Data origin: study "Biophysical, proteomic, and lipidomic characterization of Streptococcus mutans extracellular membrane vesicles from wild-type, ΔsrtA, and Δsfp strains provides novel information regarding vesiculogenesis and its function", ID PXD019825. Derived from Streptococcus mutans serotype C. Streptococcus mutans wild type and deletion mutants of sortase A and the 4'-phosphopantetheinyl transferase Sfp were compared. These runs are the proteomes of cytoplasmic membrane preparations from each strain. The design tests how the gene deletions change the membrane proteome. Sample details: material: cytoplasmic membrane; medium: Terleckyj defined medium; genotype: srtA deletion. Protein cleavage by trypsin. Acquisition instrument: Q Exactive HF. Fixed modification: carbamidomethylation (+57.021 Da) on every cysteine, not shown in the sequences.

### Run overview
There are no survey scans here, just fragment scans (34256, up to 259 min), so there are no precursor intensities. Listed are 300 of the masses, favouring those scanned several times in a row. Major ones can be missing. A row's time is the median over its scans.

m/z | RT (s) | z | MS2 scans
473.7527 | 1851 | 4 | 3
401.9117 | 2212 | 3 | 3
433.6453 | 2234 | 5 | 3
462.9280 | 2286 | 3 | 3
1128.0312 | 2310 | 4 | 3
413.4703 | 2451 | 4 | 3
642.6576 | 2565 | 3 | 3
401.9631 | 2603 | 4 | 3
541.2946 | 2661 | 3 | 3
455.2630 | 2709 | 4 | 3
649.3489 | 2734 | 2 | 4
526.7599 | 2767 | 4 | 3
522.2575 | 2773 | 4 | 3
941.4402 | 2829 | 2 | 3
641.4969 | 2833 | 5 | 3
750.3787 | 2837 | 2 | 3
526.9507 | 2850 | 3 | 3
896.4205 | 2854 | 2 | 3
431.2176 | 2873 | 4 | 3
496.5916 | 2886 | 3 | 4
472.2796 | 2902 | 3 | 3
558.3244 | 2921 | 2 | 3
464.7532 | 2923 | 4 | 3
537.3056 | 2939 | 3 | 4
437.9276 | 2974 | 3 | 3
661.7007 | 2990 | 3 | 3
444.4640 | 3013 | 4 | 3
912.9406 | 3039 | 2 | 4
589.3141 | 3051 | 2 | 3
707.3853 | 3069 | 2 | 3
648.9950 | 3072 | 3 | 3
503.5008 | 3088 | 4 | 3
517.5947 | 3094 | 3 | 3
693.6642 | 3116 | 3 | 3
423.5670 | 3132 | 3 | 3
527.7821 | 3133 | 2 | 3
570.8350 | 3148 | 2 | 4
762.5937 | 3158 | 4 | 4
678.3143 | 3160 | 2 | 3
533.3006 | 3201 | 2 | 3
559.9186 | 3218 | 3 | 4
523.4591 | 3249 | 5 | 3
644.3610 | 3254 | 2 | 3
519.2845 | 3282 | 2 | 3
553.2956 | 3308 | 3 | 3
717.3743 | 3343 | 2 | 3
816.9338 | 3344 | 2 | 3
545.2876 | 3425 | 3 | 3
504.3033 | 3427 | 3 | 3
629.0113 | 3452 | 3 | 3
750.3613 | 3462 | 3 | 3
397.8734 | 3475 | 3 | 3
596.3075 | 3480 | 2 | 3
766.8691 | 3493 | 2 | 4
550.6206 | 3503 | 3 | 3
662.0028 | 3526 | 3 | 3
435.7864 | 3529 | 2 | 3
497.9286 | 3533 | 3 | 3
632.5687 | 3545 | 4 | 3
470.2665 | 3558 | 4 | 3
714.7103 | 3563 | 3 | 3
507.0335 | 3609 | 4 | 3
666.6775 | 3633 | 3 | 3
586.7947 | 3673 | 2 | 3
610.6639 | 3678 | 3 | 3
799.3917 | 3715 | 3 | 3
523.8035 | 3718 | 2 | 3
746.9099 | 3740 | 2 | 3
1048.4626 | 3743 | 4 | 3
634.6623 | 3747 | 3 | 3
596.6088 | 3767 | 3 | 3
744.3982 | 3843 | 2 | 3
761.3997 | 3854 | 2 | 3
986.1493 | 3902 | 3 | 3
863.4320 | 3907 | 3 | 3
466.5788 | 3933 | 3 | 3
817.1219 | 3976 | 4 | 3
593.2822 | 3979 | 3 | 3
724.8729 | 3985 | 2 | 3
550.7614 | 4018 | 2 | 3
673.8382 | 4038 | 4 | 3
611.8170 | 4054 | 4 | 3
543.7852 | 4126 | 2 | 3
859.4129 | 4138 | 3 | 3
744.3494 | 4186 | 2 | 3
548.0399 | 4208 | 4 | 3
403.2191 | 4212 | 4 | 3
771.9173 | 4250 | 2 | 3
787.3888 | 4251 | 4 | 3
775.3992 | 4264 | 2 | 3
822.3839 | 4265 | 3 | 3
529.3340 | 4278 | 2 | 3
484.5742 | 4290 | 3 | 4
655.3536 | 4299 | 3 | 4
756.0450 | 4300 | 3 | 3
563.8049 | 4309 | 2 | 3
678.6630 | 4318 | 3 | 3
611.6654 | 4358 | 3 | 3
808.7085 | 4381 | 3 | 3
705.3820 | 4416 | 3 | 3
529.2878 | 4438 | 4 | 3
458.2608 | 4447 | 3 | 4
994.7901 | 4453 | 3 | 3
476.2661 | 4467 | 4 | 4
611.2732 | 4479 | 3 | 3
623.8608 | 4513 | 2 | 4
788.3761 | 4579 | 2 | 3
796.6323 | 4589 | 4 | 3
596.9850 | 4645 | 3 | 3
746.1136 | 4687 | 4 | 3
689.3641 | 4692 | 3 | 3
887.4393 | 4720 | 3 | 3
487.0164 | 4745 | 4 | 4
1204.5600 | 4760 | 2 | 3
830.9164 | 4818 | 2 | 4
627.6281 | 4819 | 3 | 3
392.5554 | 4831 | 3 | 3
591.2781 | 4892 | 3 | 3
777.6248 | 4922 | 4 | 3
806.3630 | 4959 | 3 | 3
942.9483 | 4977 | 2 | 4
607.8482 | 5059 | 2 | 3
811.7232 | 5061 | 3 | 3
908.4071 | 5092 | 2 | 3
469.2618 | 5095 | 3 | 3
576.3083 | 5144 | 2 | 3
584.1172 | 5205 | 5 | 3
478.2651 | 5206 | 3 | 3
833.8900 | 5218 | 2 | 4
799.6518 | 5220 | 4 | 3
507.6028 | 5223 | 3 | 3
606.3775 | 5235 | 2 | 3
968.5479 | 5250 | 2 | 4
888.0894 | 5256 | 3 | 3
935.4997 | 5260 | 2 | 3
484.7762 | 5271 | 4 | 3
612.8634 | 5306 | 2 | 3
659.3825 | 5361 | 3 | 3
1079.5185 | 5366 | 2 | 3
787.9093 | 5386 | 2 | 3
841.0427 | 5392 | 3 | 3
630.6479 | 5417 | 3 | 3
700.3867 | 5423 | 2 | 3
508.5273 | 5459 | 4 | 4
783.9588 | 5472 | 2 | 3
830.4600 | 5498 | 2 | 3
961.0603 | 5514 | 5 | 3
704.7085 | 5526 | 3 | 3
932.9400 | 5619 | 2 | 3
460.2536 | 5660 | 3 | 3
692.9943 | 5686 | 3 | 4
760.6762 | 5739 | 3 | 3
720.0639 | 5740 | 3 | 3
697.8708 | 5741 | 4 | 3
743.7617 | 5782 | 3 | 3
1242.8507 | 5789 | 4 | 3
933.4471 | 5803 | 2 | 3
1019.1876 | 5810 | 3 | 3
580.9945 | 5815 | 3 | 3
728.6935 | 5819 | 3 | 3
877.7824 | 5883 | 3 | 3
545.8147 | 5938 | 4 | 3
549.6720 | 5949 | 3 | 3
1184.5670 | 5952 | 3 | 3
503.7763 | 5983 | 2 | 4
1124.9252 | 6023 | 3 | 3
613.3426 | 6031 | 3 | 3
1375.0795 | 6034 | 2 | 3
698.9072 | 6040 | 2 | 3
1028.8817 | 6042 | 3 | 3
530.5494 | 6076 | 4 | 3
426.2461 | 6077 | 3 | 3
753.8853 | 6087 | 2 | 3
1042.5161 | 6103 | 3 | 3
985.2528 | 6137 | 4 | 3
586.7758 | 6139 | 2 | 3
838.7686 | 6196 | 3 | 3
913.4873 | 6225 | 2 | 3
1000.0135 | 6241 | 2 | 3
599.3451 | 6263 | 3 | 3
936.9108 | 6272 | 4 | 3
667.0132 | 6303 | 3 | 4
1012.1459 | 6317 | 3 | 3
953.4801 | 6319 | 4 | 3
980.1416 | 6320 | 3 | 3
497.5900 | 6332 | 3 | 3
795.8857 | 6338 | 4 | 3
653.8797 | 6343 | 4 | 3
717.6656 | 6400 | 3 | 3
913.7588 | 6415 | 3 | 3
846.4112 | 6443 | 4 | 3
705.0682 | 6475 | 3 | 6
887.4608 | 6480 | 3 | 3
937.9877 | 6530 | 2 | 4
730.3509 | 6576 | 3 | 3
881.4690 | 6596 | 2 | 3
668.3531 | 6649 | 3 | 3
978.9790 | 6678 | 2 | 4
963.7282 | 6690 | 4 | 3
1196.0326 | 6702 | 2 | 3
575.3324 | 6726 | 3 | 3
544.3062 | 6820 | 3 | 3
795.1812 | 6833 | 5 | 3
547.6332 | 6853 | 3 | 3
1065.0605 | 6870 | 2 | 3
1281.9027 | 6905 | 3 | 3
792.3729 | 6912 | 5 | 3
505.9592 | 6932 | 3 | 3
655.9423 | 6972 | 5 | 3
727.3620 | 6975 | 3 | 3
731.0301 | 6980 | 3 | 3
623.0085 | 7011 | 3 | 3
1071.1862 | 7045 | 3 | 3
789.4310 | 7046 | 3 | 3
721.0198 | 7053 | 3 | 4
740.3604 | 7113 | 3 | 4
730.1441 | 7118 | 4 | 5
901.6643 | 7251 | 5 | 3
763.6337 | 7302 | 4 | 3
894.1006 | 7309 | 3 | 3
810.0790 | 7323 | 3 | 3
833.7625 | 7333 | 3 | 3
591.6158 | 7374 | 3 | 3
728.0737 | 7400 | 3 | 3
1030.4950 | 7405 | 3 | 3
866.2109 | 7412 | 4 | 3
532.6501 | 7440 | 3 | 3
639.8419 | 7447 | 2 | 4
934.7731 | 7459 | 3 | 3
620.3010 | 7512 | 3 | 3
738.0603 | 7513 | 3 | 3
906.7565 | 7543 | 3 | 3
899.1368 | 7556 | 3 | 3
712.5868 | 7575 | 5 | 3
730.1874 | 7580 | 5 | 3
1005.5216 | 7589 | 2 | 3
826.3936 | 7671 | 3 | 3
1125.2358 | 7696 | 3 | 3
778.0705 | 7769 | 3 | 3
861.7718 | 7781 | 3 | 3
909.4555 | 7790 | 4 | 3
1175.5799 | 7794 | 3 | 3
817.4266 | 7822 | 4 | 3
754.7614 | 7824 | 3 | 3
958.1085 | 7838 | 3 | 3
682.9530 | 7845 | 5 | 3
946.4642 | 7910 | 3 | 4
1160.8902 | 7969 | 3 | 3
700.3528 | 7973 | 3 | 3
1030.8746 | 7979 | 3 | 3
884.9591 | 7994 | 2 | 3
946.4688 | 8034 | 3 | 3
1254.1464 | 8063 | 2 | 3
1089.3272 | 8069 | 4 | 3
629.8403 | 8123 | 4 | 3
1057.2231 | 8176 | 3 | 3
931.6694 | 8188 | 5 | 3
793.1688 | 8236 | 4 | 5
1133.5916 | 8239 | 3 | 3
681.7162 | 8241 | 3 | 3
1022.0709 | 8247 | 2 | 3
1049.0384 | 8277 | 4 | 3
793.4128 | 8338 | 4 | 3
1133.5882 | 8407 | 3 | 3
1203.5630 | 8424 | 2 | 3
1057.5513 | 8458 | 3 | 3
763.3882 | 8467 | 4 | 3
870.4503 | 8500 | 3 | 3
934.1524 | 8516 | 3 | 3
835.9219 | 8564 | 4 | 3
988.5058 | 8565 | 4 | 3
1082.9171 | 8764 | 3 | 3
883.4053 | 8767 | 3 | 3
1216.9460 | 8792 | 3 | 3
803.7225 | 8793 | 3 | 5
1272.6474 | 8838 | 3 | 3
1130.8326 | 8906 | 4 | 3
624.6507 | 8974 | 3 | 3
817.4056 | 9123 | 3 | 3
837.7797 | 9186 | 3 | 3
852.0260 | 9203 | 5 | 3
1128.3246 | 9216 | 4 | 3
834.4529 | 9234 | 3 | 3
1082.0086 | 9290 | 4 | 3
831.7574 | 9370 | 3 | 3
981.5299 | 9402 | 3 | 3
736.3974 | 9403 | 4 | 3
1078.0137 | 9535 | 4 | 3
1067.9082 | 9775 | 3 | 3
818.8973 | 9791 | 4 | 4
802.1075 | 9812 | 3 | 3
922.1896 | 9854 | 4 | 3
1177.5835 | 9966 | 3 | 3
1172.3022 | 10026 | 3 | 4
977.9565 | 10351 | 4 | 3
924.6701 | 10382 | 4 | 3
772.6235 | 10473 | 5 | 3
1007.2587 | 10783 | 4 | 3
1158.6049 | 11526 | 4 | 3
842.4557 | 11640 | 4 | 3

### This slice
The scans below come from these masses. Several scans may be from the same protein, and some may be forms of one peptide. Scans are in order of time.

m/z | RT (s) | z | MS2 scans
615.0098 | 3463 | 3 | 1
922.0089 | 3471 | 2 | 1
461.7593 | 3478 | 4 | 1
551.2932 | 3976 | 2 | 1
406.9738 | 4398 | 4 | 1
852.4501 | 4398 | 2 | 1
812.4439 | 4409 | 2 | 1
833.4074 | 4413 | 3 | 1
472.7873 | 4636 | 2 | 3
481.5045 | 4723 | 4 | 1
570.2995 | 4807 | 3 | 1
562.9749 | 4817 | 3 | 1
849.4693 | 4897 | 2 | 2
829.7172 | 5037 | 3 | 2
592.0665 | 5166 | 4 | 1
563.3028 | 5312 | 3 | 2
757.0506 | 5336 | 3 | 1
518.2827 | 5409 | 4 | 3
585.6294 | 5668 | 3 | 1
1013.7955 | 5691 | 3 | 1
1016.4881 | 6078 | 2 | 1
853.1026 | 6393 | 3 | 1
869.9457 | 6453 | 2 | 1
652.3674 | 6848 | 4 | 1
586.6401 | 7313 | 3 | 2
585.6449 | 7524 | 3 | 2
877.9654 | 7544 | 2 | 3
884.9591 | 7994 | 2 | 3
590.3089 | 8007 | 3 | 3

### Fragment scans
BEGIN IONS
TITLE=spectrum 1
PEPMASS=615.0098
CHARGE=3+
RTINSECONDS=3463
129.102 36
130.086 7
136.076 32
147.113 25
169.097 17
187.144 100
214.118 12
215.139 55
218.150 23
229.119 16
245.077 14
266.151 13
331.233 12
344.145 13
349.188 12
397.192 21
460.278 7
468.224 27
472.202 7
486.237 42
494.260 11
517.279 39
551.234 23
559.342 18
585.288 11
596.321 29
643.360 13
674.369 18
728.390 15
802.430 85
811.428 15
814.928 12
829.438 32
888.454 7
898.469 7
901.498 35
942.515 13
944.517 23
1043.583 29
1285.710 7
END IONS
Proposed peptide: TLVNGKDTIVGADVEIAK
Match confidence: 0.99
Protein: Transporter substrate-binding domain-containing protein (IGS65_004050, A0AAX1K4K2)
Peak assignments: y1-H2O+ 129.102 | y1-NH3+ 130.086 | y1+ 147.113 | a2+ 187.144 | internal-VN 214.118 | b2+ 215.139 | y2+ 218.150 | internal-VE 229.119 | y3+ 331.233 | internal-DVE 344.145 | y4+ 460.278 | y5+ 559.342 | y6+ 674.369 | b7+ 728.390 | y8+ 802.430 | b8-H2O+ 811.428 | b8+ 829.438 | y9+ 901.498 | b9+ 942.515

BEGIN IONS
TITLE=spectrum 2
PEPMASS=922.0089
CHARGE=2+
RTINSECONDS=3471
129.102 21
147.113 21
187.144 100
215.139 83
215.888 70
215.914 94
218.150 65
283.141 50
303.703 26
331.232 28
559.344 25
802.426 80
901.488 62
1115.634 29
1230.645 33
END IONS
The same neutral mass as scan 1, in a different charge state and at about the same time. Shared peaks include that scan's b2+, y1+, y2+, y3+, y5+, y8+ and y9+.
Proposed peptide: TLVNGKDTIVGADVEIAK
Match confidence: 0.99
Protein: Transporter substrate-binding domain-containing protein (IGS65_004050, A0AAX1K4K2)
Peak assignments: y1-H2O+ 129.102 | y1+ 147.113 | a2+ 187.144 | b2+ 215.139 | y2+ 218.150 | y3+ 331.232 | y5+ 559.344 | y8+ 802.426 | y9+ 901.488 | y11+ 1115.634 | y12+ 1230.645

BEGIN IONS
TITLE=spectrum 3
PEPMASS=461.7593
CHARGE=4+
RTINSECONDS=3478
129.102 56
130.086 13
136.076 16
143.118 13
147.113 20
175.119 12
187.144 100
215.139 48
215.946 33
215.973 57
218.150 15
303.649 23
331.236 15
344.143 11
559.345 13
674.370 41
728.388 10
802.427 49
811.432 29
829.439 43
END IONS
Proposed peptide: TLVNGKDTIVGADVEIAK picked at isotope +1
Match confidence: 0.99
Protein: Transporter substrate-binding domain-containing protein (IGS65_004050, A0AAX1K4K2)
Peak assignments: y1-H2O+ 129.102 | y1-NH3+ 130.086 | y1+ 147.113 | a2+ 187.144 | b2+ 215.139 | y2+ 218.150 | y3+ 331.236 | internal-DVE 344.143 | y5+ 559.345 | y6+ 674.370 | b7+ 728.388 | y8+ 802.427 | b8-H2O+ 811.432 | b8+ 829.439

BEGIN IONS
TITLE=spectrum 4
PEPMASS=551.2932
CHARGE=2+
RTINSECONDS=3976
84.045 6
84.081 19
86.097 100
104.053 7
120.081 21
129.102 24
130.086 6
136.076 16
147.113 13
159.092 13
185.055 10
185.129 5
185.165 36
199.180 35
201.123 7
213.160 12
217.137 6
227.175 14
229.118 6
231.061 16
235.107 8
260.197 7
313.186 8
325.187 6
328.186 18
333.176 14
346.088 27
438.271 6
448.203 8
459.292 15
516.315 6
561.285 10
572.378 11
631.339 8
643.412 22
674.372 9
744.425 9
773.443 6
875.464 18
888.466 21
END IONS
Proposed peptide: N[Deamidated]DDLAIAQIK
Match confidence: 0.98
Protein: Transporter substrate-binding domain-containing protein (IGS65_004050, A0AAX1K4K2)
Peak assignments: Imm-Q-NH3 84.045 | Imm-K-NH3 84.081 | Imm-L/I 86.097 | y1-H2O+ 129.102 | y1-NH3+ 130.086 | y1+ 147.113 | b2+ 231.061 | y2+ 260.197 | internal-IAQ 313.186 | b3+ 346.088 | y4+ 459.292 | y5+ 572.378 | y6+ 643.412

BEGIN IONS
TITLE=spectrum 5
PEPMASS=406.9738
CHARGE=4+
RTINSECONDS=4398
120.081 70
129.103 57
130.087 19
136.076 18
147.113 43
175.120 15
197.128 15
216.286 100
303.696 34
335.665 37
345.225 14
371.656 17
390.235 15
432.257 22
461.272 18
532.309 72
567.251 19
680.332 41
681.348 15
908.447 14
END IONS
Proposed peptide: VSHQDILDAIAASGVK picked at isotope +1
Match confidence: 0.90
Protein: Phenylalanine--tRNA ligase beta subunit (pheT, Q8CWX2)
Peak assignments: y1-H2O+ 129.103 | y1-NH3+ 130.087 | y1+ 147.113 | y4+ 390.235 | y5+ 461.272 | y6+ 532.309 | b5+ 567.251 | b6+ 680.332 | b8+ 908.447

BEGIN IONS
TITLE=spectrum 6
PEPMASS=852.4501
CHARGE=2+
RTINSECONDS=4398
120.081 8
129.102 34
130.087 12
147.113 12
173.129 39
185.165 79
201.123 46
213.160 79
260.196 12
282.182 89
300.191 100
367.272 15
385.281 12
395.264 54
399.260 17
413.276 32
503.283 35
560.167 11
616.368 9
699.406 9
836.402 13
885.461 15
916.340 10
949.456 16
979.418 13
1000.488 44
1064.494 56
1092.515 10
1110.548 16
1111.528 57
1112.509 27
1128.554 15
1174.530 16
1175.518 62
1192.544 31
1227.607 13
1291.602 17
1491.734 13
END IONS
Proposed peptide: IVSLVQN[Deamidated]GEM[Oxidation]INELK
Match confidence: 0.99
Protein: Transporter substrate-binding domain-containing protein (IGS65_004050, A0AAX1K4K2)
Peak assignments: y1-H2O+ 129.102 | y1-NH3+ 130.087 | y1+ 147.113 | internal-SL-CO 173.129 | a2+ 185.165 | internal-SL 201.123 | b2+ 213.160 | y2+ 260.196 | b3-H2O+ 282.182 | b3+ 300.191 | a4+ 385.281 | b4-H2O+ 395.264 | internal-VSLV 399.260 | b4+ 413.276 | y4+ 503.283 | y5+ 616.368 | y6-CH4SO+ 699.406 | y8-CH4SO+ 885.461 | y8+ 949.456 | y9-CH4SO+ 1000.488 | y9+ 1064.494 | y10-CH4SO+ 1128.554 | y10-H2O+ 1174.530 | y10-NH3+ 1175.518 | y10+ 1192.544 | y11+ 1291.602 | y13+ 1491.734

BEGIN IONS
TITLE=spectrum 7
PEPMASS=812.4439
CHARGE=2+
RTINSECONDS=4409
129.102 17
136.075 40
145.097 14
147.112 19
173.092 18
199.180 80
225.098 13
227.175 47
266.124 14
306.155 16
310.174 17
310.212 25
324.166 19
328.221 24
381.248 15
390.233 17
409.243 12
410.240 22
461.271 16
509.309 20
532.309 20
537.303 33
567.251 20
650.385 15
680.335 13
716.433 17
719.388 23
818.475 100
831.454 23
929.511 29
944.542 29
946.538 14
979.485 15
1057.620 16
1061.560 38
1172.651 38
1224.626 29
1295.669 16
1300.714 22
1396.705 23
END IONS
Proposed peptide: VSHQDILDAIAASGVK
Match confidence: 0.90
Protein: Phenylalanine--tRNA ligase beta subunit (pheT, Q8CWX2)
Peak assignments: y1-H2O+ 129.102 | y1+ 147.112 | b3-H2O+ 306.155 | b3+ 324.166 | y4+ 390.233 | y5+ 461.271 | y6+ 532.309 | b5+ 567.251 | b6+ 680.335 | y8+ 716.433 | y14++ 719.388 | y9+ 831.454 | y10+ 944.542 | b9+ 979.485 | y11+ 1057.620 | y12+ 1172.651 | y13+ 1300.714
Probably co-isolated: LITAYDQPALGAVYK (2+), giving b2+ 227.175 | y2+ 310.174 | b3+ 328.221 | y3+ 409.243 | y5+ 537.303 | y6+ 650.385 | y8+ 818.475 | y9+ 946.538 | y10+ 1061.560 | y11+ 1224.626 | y12+ 1295.669 | y13+ 1396.705

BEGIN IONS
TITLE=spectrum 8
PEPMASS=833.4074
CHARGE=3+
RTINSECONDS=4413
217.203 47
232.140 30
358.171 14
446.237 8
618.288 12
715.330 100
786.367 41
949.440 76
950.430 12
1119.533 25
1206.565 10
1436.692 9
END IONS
Proposed peptide: EVCIVNYRLEAHYSVAWM[Oxidation]NK
Match confidence: 0.60
Protein: histidine kinase (SMU_660, Q8DV48), if the peptide is right
Peak assignments: b6+ 715.330 | y15++ 949.440 | b18++ 1119.533

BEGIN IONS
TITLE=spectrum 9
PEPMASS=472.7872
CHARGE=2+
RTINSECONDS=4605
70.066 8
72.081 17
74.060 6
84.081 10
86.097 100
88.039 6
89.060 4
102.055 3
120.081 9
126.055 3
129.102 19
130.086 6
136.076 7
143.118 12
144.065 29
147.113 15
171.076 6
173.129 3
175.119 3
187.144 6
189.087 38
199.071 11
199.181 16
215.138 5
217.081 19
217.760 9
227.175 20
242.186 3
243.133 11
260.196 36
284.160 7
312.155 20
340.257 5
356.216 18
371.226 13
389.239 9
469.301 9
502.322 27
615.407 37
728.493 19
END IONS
Proposed peptide: unassigned

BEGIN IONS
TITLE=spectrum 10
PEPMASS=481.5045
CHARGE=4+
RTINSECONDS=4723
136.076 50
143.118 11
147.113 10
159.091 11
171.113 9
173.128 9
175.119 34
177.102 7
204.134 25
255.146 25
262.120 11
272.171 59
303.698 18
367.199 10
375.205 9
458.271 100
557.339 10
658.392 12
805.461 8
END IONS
Proposed peptide: LGFGLSGNDEKFTVSVPR
Match confidence: 0.90
Protein: Phenylalanine--tRNA ligase beta subunit (pheT, Q8CWX2)
Peak assignments: a2+ 143.118 | b2+ 171.113 | y1+ 175.119 | y2-NH3+ 255.146 | internal-GFG 262.120 | y2+ 272.171 | b4+ 375.205 | y4+ 458.271 | y5+ 557.339 | y6+ 658.392 | y7+ 805.461

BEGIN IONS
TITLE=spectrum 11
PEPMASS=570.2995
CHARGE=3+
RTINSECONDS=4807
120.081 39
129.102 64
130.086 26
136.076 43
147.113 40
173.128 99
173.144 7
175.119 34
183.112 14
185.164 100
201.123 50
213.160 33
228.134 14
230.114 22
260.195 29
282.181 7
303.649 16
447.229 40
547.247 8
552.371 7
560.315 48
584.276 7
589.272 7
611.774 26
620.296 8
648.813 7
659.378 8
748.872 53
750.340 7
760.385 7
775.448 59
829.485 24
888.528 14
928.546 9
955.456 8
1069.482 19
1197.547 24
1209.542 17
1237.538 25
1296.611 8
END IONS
Compared with scan 6, this peptide measures about 4.99 Da heavier. Shared peaks include that scan's b2+, y1+ and y2+. Moved by the same mass: that scan's y9+ to 1069.482, y10+ to 1197.547, y11+ to 1296.611.
Proposed peptide: IVSLVQNGEMINELK plus a sodium ion in place of a proton (+21.982 Da), site not determined
Match confidence: 0.90
Protein: Transporter substrate-binding domain-containing protein (IGS65_004050, A0AAX1K4K2)
Peak assignments: y1-H2O+ 129.102 | y1-NH3+ 130.086 | y1+ 147.113 | a2+ 185.164 | b2+ 213.160 | y2+ 260.195 | b3-H2O+ 282.181 | y11++ 648.813 | y13++ 748.872 | y8+ 955.456 | y9+ 1069.482 | y10+ 1197.547 | y11+ 1296.611

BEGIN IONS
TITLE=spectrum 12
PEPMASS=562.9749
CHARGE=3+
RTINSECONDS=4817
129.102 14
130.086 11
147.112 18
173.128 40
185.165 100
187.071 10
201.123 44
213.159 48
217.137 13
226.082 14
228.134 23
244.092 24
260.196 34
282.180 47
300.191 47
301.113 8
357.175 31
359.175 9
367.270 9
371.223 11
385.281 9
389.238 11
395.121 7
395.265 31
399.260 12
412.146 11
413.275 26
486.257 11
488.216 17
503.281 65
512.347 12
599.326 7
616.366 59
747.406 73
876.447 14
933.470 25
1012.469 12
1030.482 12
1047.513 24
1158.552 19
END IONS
Compared with scan 11, this peptide measures about 21.97 Da lighter. Recurring here: that scan's b2+, y1+ and y2+. Shifted by that mass: scan 11's y8+ to 933.470, y9+ to 1047.513.
Proposed peptide: IVSLVQNGEMINELK
Match confidence: 0.99
Protein: Transporter substrate-binding domain-containing protein (IGS65_004050, A0AAX1K4K2)
Peak assignments: y1-H2O+ 129.102 | y1-NH3+ 130.086 | y1+ 147.112 | internal-SL-CO 173.128 | a2+ 185.165 | internal-GE 187.071 | internal-SL 201.123 | b2+ 213.159 | internal-NE-H2O 226.082 | internal-VQ 228.134 | internal-NE 244.092 | y2+ 260.196 | b3-H2O+ 282.180 | b3+ 300.191 | internal-NGE 301.113 | internal-INE 357.175 | internal-MIN 359.175 | a4+ 385.281 | y3+ 389.238 | b4-H2O+ 395.265 | internal-VSLV 399.260 | b4+ 413.275 | y4-NH3+ 486.257 | internal-EMIN 488.216 | y4+ 503.281 | b5+ 512.347 | y5+ 616.366 | y6+ 747.406 | y7+ 876.447 | y8+ 933.470 | y9-NH3+ 1030.482 | y9+ 1047.513 | y10-NH3+ 1158.552

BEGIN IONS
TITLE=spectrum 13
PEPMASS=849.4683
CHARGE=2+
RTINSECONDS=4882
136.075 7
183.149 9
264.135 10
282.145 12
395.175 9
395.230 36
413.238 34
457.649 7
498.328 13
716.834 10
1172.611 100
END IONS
Proposed peptide: LPTTLPEAAGTVGELTK
Match confidence: 0.60
Protein: Phenylalanine--tRNA ligase beta subunit (pheT, Q8CWX2), if the peptide is right
Peak assignments: a2+ 183.149 | b4-H2O+ 395.230 | b4+ 413.238 | y12+ 1172.611

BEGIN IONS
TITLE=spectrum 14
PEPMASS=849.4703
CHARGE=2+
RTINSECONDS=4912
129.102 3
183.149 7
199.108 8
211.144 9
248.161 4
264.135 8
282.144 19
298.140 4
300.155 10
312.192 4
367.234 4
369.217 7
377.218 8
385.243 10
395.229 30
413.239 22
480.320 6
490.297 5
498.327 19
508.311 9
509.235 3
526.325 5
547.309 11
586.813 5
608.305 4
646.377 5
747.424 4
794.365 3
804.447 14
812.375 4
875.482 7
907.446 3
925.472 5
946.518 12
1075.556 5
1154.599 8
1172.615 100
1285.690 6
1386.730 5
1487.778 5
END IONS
Proposed peptide: LPTTLPEAAGTVGELTK
Match confidence: 0.99
Protein: Phenylalanine--tRNA ligase beta subunit (pheT, Q8CWX2)
Peak assignments: y1-H2O+ 129.102 | a2+ 183.149 | internal-PT 199.108 | b2+ 211.144 | y2+ 248.161 | internal-PTT-H2O 282.144 | internal-PEA 298.140 | internal-PTT 300.155 | b3+ 312.192 | a4+ 385.243 | b4-H2O+ 395.229 | b4+ 413.239 | a5+ 498.327 | b5-H2O+ 508.311 | b5+ 526.325 | y5+ 547.309 | y12++ 586.813 | y6+ 646.377 | y7+ 747.424 | y8+ 804.447 | y9+ 875.482 | y10+ 946.518 | y11+ 1075.556 | y12-H2O+ 1154.599 | y12+ 1172.615 | y13+ 1285.690

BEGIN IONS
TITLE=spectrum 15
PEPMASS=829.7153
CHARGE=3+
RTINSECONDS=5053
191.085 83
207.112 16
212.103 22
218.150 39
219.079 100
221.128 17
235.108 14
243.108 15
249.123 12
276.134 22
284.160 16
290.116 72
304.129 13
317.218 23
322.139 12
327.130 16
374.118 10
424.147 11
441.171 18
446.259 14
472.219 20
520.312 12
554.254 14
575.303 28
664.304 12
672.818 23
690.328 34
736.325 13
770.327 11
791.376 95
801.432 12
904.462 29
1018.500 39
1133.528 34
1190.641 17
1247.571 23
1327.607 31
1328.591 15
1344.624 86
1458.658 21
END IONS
Proposed peptide: SMAYSLTFQNPNDNLTDEEVAK
Match confidence: 0.99
Protein: Phenylalanine--tRNA ligase beta subunit (pheT, Q8CWX2)
Peak assignments: a2+ 191.085 | internal-AY-CO 207.112 | internal-NP 212.103 | y2+ 218.150 | b2+ 219.079 | internal-TF-CO 221.128 | internal-AY 235.108 | internal-QN 243.108 | internal-TF 249.123 | internal-FQ 276.134 | b3+ 290.116 | internal-AYS-H2O 304.129 | y3+ 317.218 | internal-AYS 322.139 | internal-PND 327.130 | internal-DEE 374.118 | internal-NPND 441.171 | y4+ 446.259 | internal-PNDNL 554.254 | y5+ 575.303 | y12-NH3++ 664.304 | y12++ 672.818 | y6+ 690.328 | b7-H2O+ 736.325 | y7+ 791.376 | y8+ 904.462 | y9+ 1018.500 | y10+ 1133.528 | y11+ 1247.571 | y12-NH3+ 1327.607 | y12+ 1344.624 | y13+ 1458.658

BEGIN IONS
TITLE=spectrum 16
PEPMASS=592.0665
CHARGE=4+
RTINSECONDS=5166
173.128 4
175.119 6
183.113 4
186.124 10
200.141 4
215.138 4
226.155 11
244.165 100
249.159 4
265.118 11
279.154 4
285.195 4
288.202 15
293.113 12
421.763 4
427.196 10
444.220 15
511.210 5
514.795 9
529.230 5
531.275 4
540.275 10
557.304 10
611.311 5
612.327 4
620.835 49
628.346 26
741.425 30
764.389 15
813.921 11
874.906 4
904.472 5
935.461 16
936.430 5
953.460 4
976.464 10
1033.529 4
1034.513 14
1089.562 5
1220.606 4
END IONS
Proposed peptide: KSNNLALYEIGKVFEQTADPK
Match confidence: 0.99
Protein: Phenylalanine--tRNA ligase beta subunit (pheT, Q8CWX2)
Peak assignments: internal-GK 186.124 | y2-H2O+ 226.155 | y2+ 244.165 | internal-YE-CO 265.118 | b5++ 279.154 | internal-YE 293.113 | b4-NH3+ 427.196 | b4+ 444.220 | y5+ 531.275 | b5-NH3+ 540.275 | b5+ 557.304 | b6-NH3+ 611.311 | b16+++ 612.327 | b6+ 628.346 | b7+ 741.425 | b9+ 1033.529 | y9+ 1034.513

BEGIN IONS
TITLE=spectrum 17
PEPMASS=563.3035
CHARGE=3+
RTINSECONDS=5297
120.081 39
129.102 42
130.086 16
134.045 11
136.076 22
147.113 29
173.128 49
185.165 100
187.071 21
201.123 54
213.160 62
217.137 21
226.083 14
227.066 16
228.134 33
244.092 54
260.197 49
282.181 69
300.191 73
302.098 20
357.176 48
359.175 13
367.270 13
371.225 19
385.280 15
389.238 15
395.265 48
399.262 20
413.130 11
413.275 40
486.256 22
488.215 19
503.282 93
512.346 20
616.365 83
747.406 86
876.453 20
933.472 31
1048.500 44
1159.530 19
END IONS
Compared with scan 12, the neutral mass is about 0.99 Da heavier. The peaks in common include that scan's y1+, y2+, y3+, y4+, y5+, y6+, y7+ and y8+. Moved by the same mass: that scan's y9+ to 1048.500.
Proposed peptide: IVSLVQN[Deamidated]GEMINELK
Match confidence: 0.99
Protein: Transporter substrate-binding domain-containing protein (IGS65_004050, A0AAX1K4K2)
Peak assignments: y1-H2O+ 129.102 | y1-NH3+ 130.086 | y1+ 147.113 | internal-SL-CO 173.128 | a2+ 185.165 | internal-GE 187.071 | internal-SL 201.123 | b2+ 213.160 | internal-VQ 228.134 | internal-QN[Deamidated] 244.092 | y2+ 260.197 | b3-H2O+ 282.181 | b3+ 300.191 | internal-N[Deamidated]GE 302.098 | internal-INE 357.176 | internal-MIN 359.175 | y3-H2O+ 371.225 | a4+ 385.280 | y3+ 389.238 | b4-H2O+ 395.265 | internal-VSLV 399.262 | b4+ 413.275 | y4-NH3+ 486.256 | internal-EMIN 488.215 | y4+ 503.282 | b5+ 512.346 | y5+ 616.365 | y6+ 747.406 | y7+ 876.453 | y8+ 933.472 | y9+ 1048.500 | y10-NH3+ 1159.530

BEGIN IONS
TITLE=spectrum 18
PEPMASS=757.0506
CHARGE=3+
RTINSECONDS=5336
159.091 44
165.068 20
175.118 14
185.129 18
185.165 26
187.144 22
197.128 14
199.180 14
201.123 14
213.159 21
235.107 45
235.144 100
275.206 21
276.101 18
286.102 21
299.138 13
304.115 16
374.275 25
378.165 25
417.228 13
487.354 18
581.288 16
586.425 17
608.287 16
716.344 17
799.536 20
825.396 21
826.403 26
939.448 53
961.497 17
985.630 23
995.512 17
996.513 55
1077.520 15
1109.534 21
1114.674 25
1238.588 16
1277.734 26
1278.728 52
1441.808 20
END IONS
Proposed peptide: VYDFSDTYYESVNVVIVKK picked at isotope +1
Match confidence: 0.99
Protein: Transporter substrate-binding domain-containing protein (IGS65_004050, A0AAX1K4K2)
Peak assignments: a2+ 235.144 | y2+ 275.206 | internal-SDT-H2O 286.102 | internal-SDT 304.115 | y3+ 374.275 | b3+ 378.165 | y4+ 487.354 | y5+ 586.425 | y7+ 799.536 | y9+ 985.630 | y10+ 1114.674 | y11+ 1277.734 | y11+ iso1 1278.728

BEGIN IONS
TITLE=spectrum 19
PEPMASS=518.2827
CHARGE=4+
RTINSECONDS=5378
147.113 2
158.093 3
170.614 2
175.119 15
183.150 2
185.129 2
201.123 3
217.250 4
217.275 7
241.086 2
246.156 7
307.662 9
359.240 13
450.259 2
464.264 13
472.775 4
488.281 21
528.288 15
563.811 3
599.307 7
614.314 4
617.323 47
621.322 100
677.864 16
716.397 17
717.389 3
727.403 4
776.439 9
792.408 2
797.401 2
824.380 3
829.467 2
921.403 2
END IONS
Proposed peptide: RRWDISIQADLVEEIAR
Match confidence: 0.99
Protein: Phenylalanine--tRNA ligase beta subunit (pheT, Q8CWX2)
Peak assignments: y1-NH3+ 158.093 | y1+ 175.119 | internal-IA 185.129 | internal-IS 201.123 | y2+ 246.156 | b4++ 307.662 | y3+ 359.240 | b7++ 464.264 | y4+ 488.281 | b8++ 528.288 | b9++ 563.811 | y5-H2O+ 599.307 | b4+ 614.314 | y5+ 617.323 | b10++ 621.322 | b11++ 677.864 | y6+ 716.397 | b5+ 727.403 | b6-NH3+ 797.401

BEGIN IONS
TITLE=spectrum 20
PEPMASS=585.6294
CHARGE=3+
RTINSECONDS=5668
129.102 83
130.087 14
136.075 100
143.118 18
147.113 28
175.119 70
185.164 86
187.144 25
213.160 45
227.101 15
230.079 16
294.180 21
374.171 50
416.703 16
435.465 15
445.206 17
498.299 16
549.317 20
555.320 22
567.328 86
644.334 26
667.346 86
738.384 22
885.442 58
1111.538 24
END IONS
Proposed peptide: IVVAM[Oxidation]NPEFAPFEFK
Match confidence: 0.99
Protein: Transporter substrate-binding domain-containing protein (IGS65_004050, A0AAX1K4K2)
Peak assignments: y1-H2O+ 129.102 | y1-NH3+ 130.087 | y1+ 147.113 | a2+ 185.164 | b2+ 213.160 | internal-PE 227.101 | y2+ 294.180 | internal-PEF 374.171 | internal-PEFA 445.206 | b6+ 644.334 | y5+ 667.346 | y6+ 738.384 | y7+ 885.442 | y9+ 1111.538

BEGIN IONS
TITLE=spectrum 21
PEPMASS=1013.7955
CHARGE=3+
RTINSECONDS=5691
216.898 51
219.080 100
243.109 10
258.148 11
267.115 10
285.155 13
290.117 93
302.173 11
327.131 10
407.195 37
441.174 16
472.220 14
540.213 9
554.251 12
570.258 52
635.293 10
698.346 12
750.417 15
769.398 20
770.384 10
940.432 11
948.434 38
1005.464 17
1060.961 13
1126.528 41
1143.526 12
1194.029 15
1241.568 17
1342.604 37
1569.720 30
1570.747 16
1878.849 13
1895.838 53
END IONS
Proposed peptide: SMAYSLTFQNPNDNLTDEEVAKYMEK picked at isotope +1
Match confidence: 0.45
Not ruled out: SMAYSLTFQ[Deamidated]NPNDNLTDEEVAKYMEK (confidence 0.30); SMAYSLTFQN[Deamidated]PNDNLTDEEVAKYMEK (confidence 0.10)
Protein: Phenylalanine--tRNA ligase beta subunit (pheT, Q8CWX2)
Peak assignments, taking the likeliest candidate: b2+ 219.080 | internal-QN 243.109 | y2-H2O+ 258.148 | b3+ 290.117 | internal-SLT 302.173 | internal-PND 327.131 | y3+ 407.195 | internal-NPND 441.174 | b5+ 540.213 | y4+ 570.258 | b6-H2O+ 635.293 | y5+ 698.346 | y6+ 769.398 | y16++ 948.434 | y17++ 1005.464 | y18-NH3++ 1060.961 | y9+ 1126.528 | b10+ 1143.526 | y10+ 1241.568 | y11+ 1342.604 | y13+ 1569.720 | y16-NH3+ 1878.849 | y16+ 1895.838

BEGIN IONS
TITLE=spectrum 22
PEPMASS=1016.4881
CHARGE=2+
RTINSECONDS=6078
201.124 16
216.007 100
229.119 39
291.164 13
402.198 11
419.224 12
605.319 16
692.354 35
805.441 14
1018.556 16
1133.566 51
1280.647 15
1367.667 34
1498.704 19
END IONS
Proposed peptide: VEFSAMSFN[Deamidated]NVLSSVQSGK
Match confidence: 0.90
Not ruled out: VEFSAMSFNN[Deamidated]VLSSVQSGK (confidence 0.05)
The fragments leave the site open.
Protein: Transporter substrate-binding domain-containing protein (IGS65_004050, A0AAX1K4K2)
Peak assignments, taking the likeliest candidate: a2+ 201.124 | b2+ 229.119 | y3+ 291.164 | y4-NH3+ 402.198 | y4+ 419.224 | y6+ 605.319 | y7+ 692.354 | y8+ 805.441 | y10+ 1018.556 | y11+ 1133.566 | y12+ 1280.647 | y13+ 1367.667 | y14+ 1498.704

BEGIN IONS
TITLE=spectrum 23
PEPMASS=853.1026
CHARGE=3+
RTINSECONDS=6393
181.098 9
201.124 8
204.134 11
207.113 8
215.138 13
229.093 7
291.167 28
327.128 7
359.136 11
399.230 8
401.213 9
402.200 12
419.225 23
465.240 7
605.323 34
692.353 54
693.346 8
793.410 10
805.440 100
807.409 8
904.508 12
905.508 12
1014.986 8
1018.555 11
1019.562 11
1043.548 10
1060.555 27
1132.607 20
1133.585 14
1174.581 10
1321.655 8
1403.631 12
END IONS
Relative to scan 22, the neutral mass is about 525.32 Da heavier. Recurring here: that scan's y3+, y4+, y6+, y7+, y8+ and y10+.
Proposed peptide: ELGVKVEFSAMSFNNVLSSVQSGK
Match confidence: 0.90
Protein: Transporter substrate-binding domain-containing protein (IGS65_004050, A0AAX1K4K2)
Peak assignments: internal-LS 201.124 | y2+ 204.134 | a2+ 215.138 | internal-NN 229.093 | y3+ 291.167 | b4+ 399.230 | y4-H2O+ 401.213 | y4-NH3+ 402.200 | y4+ 419.225 | y6+ 605.323 | y7+ 692.353 | y8+ 805.440 | y9+ 904.508 | y9+ iso1 905.508 | y10+ 1018.555 | y10+ iso1 1019.562 | b10-NH3+ 1043.548 | b10+ 1060.555 | y11+ 1132.607 | b11-NH3+ 1174.581

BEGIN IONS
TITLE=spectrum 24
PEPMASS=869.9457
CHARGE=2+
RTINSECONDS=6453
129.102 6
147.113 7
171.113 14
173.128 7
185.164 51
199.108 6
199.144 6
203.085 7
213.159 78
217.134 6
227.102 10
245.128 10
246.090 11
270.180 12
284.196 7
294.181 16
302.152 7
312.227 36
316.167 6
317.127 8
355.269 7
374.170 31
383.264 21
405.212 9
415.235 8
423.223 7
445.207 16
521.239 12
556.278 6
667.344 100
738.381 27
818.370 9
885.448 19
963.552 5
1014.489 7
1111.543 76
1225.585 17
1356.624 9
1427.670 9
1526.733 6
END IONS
Against scan 20, this peptide measures about 15.99 Da lighter. Recurring here: scan 20's b2+, y1+, y2+, y5+, y6+, y7+ and y9+.
Proposed peptide: IVVAMNPEFAPFEFK
Match confidence: 0.99
Protein: Transporter substrate-binding domain-containing protein (IGS65_004050, A0AAX1K4K2)
Peak assignments: y1-H2O+ 129.102 | y1+ 147.113 | internal-VA 171.113 | a2+ 185.164 | internal-PE-CO 199.108 | internal-VV 199.144 | internal-AM 203.085 | b2+ 213.159 | internal-PF-CO 217.134 | internal-PE 227.102 | internal-PF 245.128 | internal-MN 246.090 | internal-VVA 270.180 | y2+ 294.181 | internal-VAM 302.152 | b3+ 312.227 | internal-FAP 316.167 | internal-AMN 317.127 | a4+ 355.269 | internal-PEF 374.170 | b4+ 383.264 | y3-H2O+ 405.212 | y3+ 423.223 | internal-PEFA 445.207 | internal-PFEF 521.239 | y9++ 556.278 | y5+ 667.344 | y6+ 738.381 | y7+ 885.448 | y8+ 1014.489 | y9+ 1111.543 | y10+ 1225.585 | y11+ 1356.624 | y12+ 1427.670 | y13+ 1526.733

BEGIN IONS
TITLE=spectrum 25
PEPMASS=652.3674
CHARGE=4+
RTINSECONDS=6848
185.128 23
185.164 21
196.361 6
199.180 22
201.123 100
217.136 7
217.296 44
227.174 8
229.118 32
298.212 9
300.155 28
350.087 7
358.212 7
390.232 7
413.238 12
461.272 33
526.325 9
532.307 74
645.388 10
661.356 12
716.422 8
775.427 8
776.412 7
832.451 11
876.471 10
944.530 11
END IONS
Against scan 7, this peptide measures about 982.57 Da heavier. The peaks in common include that scan's y4+, y5+, y6+, y8+ and y10+.
Proposed peptide: DIALLLSEKVSHQDILDAIAASGVK
Match confidence: 0.99
Protein: Phenylalanine--tRNA ligase beta subunit (pheT, Q8CWX2)
Peak assignments: internal-IA 185.128 | internal-LL-CO 199.180 | a2+ 201.123 | internal-LL 227.174 | b2+ 229.118 | internal-IAL 298.212 | b3+ 300.155 | y4+ 390.232 | b4+ 413.238 | y5+ 461.272 | b5+ 526.325 | y6+ 532.307 | y7+ 645.388 | y8+ 716.422 | b14++ 775.427 | y17++ 876.471 | y10+ 944.530

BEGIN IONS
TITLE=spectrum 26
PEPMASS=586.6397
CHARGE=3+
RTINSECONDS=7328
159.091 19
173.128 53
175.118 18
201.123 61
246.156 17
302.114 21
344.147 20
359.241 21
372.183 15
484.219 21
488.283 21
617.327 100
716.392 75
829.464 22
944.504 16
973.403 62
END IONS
Relative to scan 19, this peptide measures about 312.20 Da lighter. Recurring here: scan 19's y1+, y2+, y3+, y4+, y5+ and y6+. Shifted by that mass: that scan's b4+ to 302.114 (b2+ here).
Proposed peptide: WDISIQADLVEEIAR
Match confidence: 0.99
Protein: Phenylalanine--tRNA ligase beta subunit (pheT, Q8CWX2)
Peak assignments: Imm-W 159.091 | internal-IS-CO 173.128 | y1+ 175.118 | internal-IS 201.123 | y2+ 246.156 | b2+ 302.114 | y3+ 359.241 | b4-H2O+ 484.219 | y4+ 488.283 | y5+ 617.327 | y6+ 716.392 | y8+ 944.504

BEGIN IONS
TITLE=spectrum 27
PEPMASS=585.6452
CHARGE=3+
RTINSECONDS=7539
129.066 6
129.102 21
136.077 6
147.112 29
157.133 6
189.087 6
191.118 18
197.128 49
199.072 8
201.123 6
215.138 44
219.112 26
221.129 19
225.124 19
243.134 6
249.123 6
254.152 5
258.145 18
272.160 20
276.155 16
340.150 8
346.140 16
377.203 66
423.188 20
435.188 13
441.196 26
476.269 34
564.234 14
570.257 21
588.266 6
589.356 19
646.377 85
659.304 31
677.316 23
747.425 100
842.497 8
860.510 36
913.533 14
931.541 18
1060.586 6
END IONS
Proposed peptide: EIDTFAFALTGLVTEK
Match confidence: 0.99
Protein: Phenylalanine--tRNA ligase beta subunit (pheT, Q8CWX2)
Peak assignments: y1-H2O+ 129.102 | y1+ 147.112 | internal-FA-CO 191.118 | internal-VT 201.123 | a2+ 215.138 | internal-FA 219.112 | internal-TF-CO 221.129 | b2-H2O+ 225.124 | b2+ 243.134 | internal-TF 249.123 | internal-LTG-H2O 254.152 | y2-H2O+ 258.145 | internal-LTG 272.160 | y2+ 276.155 | b3-H2O+ 340.150 | y3+ 377.203 | internal-DTFA 435.188 | b4-H2O+ 441.196 | y4+ 476.269 | b5-H2O+ 588.266 | y5+ 589.356 | y6+ 646.377 | b6-H2O+ 659.304 | b6+ 677.316 | y7+ 747.425 | y8-H2O+ 842.497 | y8+ 860.510 | y9-H2O+ 913.533 | y9+ 931.541

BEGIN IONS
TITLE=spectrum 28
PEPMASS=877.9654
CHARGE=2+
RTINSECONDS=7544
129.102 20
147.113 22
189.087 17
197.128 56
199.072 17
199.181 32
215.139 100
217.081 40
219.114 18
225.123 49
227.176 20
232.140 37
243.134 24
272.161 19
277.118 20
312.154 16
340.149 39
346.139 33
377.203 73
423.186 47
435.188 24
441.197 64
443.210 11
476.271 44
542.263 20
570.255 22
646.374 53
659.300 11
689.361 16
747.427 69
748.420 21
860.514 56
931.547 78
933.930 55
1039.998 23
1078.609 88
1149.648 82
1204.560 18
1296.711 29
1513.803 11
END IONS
Same neutral mass as scan 27, in a different charge state and at about the same time. Shared peaks include scan 27's b2+, y1+, y3+, y4+, y6+, y7+, y8+ and y9+.
Proposed peptide: EIDTFAFALTGLVTEK
Match confidence: 0.99
Protein: Phenylalanine--tRNA ligase beta subunit (pheT, Q8CWX2)
Peak assignments: y1-H2O+ 129.102 | y1+ 147.113 | internal-DT-CO 189.087 | internal-DT-H2O 199.072 | a2+ 215.139 | internal-DT 217.081 | internal-FA 219.114 | b2-H2O+ 225.123 | b2+ 243.134 | internal-LTG 272.161 | b3-H2O+ 340.149 | y3+ 377.203 | internal-DTFA 435.188 | b4-H2O+ 441.197 | y4+ 476.271 | y6+ 646.374 | b6-H2O+ 659.300 | y7+ 747.427 | y8+ 860.514 | y9+ 931.547 | y10+ 1078.609 | y11+ 1149.648 | y12+ 1296.711

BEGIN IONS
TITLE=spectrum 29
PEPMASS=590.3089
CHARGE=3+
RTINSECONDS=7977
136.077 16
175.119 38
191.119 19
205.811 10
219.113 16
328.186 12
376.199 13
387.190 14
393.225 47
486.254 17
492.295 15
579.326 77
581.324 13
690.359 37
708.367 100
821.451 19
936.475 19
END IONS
Proposed peptide: LGTDLVFSDIESVFAR
Match confidence: 0.99
Protein: Phenylalanine--tRNA ligase beta subunit (pheT, Q8CWX2)
Peak assignments: y1+ 175.119 | internal-FA-CO 191.119 | internal-FA 219.113 | internal-DLV 328.186 | y3-NH3+ 376.199 | b4+ 387.190 | y3+ 393.225 | y4+ 492.295 | y5+ 579.326 | b6-H2O+ 581.324 | y6-H2O+ 690.359 | y6+ 708.367 | y7+ 821.451 | y8+ 936.475

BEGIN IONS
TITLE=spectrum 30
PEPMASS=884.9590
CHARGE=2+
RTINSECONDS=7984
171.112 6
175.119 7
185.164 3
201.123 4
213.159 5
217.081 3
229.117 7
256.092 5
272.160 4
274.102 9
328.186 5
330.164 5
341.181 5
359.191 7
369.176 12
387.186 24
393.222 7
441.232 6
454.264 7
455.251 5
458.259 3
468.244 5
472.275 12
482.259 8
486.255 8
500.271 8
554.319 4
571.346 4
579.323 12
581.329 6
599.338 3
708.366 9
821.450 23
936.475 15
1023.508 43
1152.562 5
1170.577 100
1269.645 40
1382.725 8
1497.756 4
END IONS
Same neutral mass as scan 29, in a different charge state and at about the same time. Recurring here: scan 29's b4+, y1+, y3+, y5+, y6+, y7+ and y8+.
Proposed peptide: LGTDLVFSDIESVFAR
Match confidence: 0.99
Protein: Phenylalanine--tRNA ligase beta subunit (pheT, Q8CWX2)
Peak assignments: b2+ 171.112 | y1+ 175.119 | internal-LV-CO 185.164 | internal-DL-CO 201.123 | internal-LV 213.159 | internal-TD 217.081 | internal-DL 229.117 | internal-GTD-H2O 256.092 | b3+ 272.160 | internal-GTD 274.102 | internal-DLV 328.186 | internal-TDL 330.164 | a4+ 359.191 | b4-H2O+ 369.176 | b4+ 387.186 | y3+ 393.222 | a5+ 472.275 | b5-H2O+ 482.259 | b5+ 500.271 | a6+ 571.346 | y5+ 579.323 | b6-H2O+ 581.329 | b6+ 599.338 | y6+ 708.366 | y7+ 821.450 | y8+ 936.475 | y9+ 1023.508 | y10-H2O+ 1152.562 | y10+ 1170.577 | y11+ 1269.645 | y12+ 1382.725 | y13+ 1497.756

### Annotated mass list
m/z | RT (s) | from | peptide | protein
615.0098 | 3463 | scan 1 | TLVNGKDTIVGADVEIAK | Transporter substrate-binding domain-containing protein (A0AAX1K4K2)
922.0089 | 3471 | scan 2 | TLVNGKDTIVGADVEIAK | Transporter substrate-binding domain-containing protein (A0AAX1K4K2)
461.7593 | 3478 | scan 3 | TLVNGKDTIVGADVEIAK picked at isotope +1 | Transporter substrate-binding domain-containing protein (A0AAX1K4K2)
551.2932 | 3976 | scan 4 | N[Deamidated]DDLAIAQIK | Transporter substrate-binding domain-containing protein (A0AAX1K4K2)
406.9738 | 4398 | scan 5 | VSHQDILDAIAASGVK picked at isotope +1 | pheT
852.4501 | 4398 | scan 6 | IVSLVQN[Deamidated]GEM[Oxidation]INELK | Transporter substrate-binding domain-containing protein (A0AAX1K4K2)
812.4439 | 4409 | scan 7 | VSHQDILDAIAASGVK | pheT
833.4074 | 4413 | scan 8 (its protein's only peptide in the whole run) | EVCIVNYRLEAHYSVAWM[Oxidation]NK (uncertain) | histidine kinase (Q8DV48), if the peptide is right (rests on one peptide)
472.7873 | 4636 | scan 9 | unknown | -
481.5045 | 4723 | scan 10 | LGFGLSGNDEKFTVSVPR | pheT
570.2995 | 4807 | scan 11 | IVSLVQNGEMINELK and a sodium ion in place of a proton (+21.982 Da), position not fixed by the fragments | Transporter substrate-binding domain-containing protein (A0AAX1K4K2)
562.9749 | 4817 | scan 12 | IVSLVQNGEMINELK | Transporter substrate-binding domain-containing protein (A0AAX1K4K2)
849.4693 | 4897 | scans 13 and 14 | LPTTLPEAAGTVGELTK | pheT
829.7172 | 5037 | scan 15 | SMAYSLTFQNPNDNLTDEEVAK | pheT
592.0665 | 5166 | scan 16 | KSNNLALYEIGKVFEQTADPK | pheT
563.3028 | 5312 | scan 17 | IVSLVQN[Deamidated]GEMINELK | Transporter substrate-binding domain-containing protein (A0AAX1K4K2)
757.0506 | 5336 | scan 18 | VYDFSDTYYESVNVVIVKK picked at isotope +1 | Transporter substrate-binding domain-containing protein (A0AAX1K4K2)
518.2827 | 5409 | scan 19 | RRWDISIQADLVEEIAR | pheT
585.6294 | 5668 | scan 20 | IVVAM[Oxidation]NPEFAPFEFK | Transporter substrate-binding domain-containing protein (A0AAX1K4K2)
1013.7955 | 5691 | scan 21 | SMAYSLTFQNPNDNLTDEEVAKYMEK picked at isotope +1 (modification uncertain) | pheT
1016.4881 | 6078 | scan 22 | VEFSAMSFN[Deamidated]NVLSSVQSGK (site uncertain) | Transporter substrate-binding domain-containing protein (A0AAX1K4K2)
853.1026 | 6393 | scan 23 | ELGVKVEFSAMSFNNVLSSVQSGK | Transporter substrate-binding domain-containing protein (A0AAX1K4K2)
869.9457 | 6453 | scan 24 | IVVAMNPEFAPFEFK | Transporter substrate-binding domain-containing protein (A0AAX1K4K2)
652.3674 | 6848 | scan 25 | DIALLLSEKVSHQDILDAIAASGVK | pheT
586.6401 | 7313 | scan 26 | WDISIQADLVEEIAR | pheT
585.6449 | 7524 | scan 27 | EIDTFAFALTGLVTEK | pheT
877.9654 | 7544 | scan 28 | EIDTFAFALTGLVTEK | pheT
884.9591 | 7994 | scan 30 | LGTDLVFSDIESVFAR | pheT
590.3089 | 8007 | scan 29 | LGTDLVFSDIESVFAR | pheT

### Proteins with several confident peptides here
- Scans 1, 2, 3, 4, 6, 11, 12, 17, 18, 20, 22, 23 and 24: 7 peptides of Transporter substrate-binding domain-containing protein (IGS65_004050, A0AAX1K4K2). These scans cover residues 41-73, 78-101, 118-136, 174-188 and 209-218 of its 271 residues.
- Scans 5, 7, 10, 14, 15, 16, 19, 21, 25, 26, 27, 28, 29 and 30: 11 peptides of Phenylalanine--tRNA ligase beta subunit (pheT, Q8CWX2). These scans cover residues 422-472, 479-495, 569-589, 595-610, 716-740 and 762-787 of its 801 residues. Scan 13 may belong here too.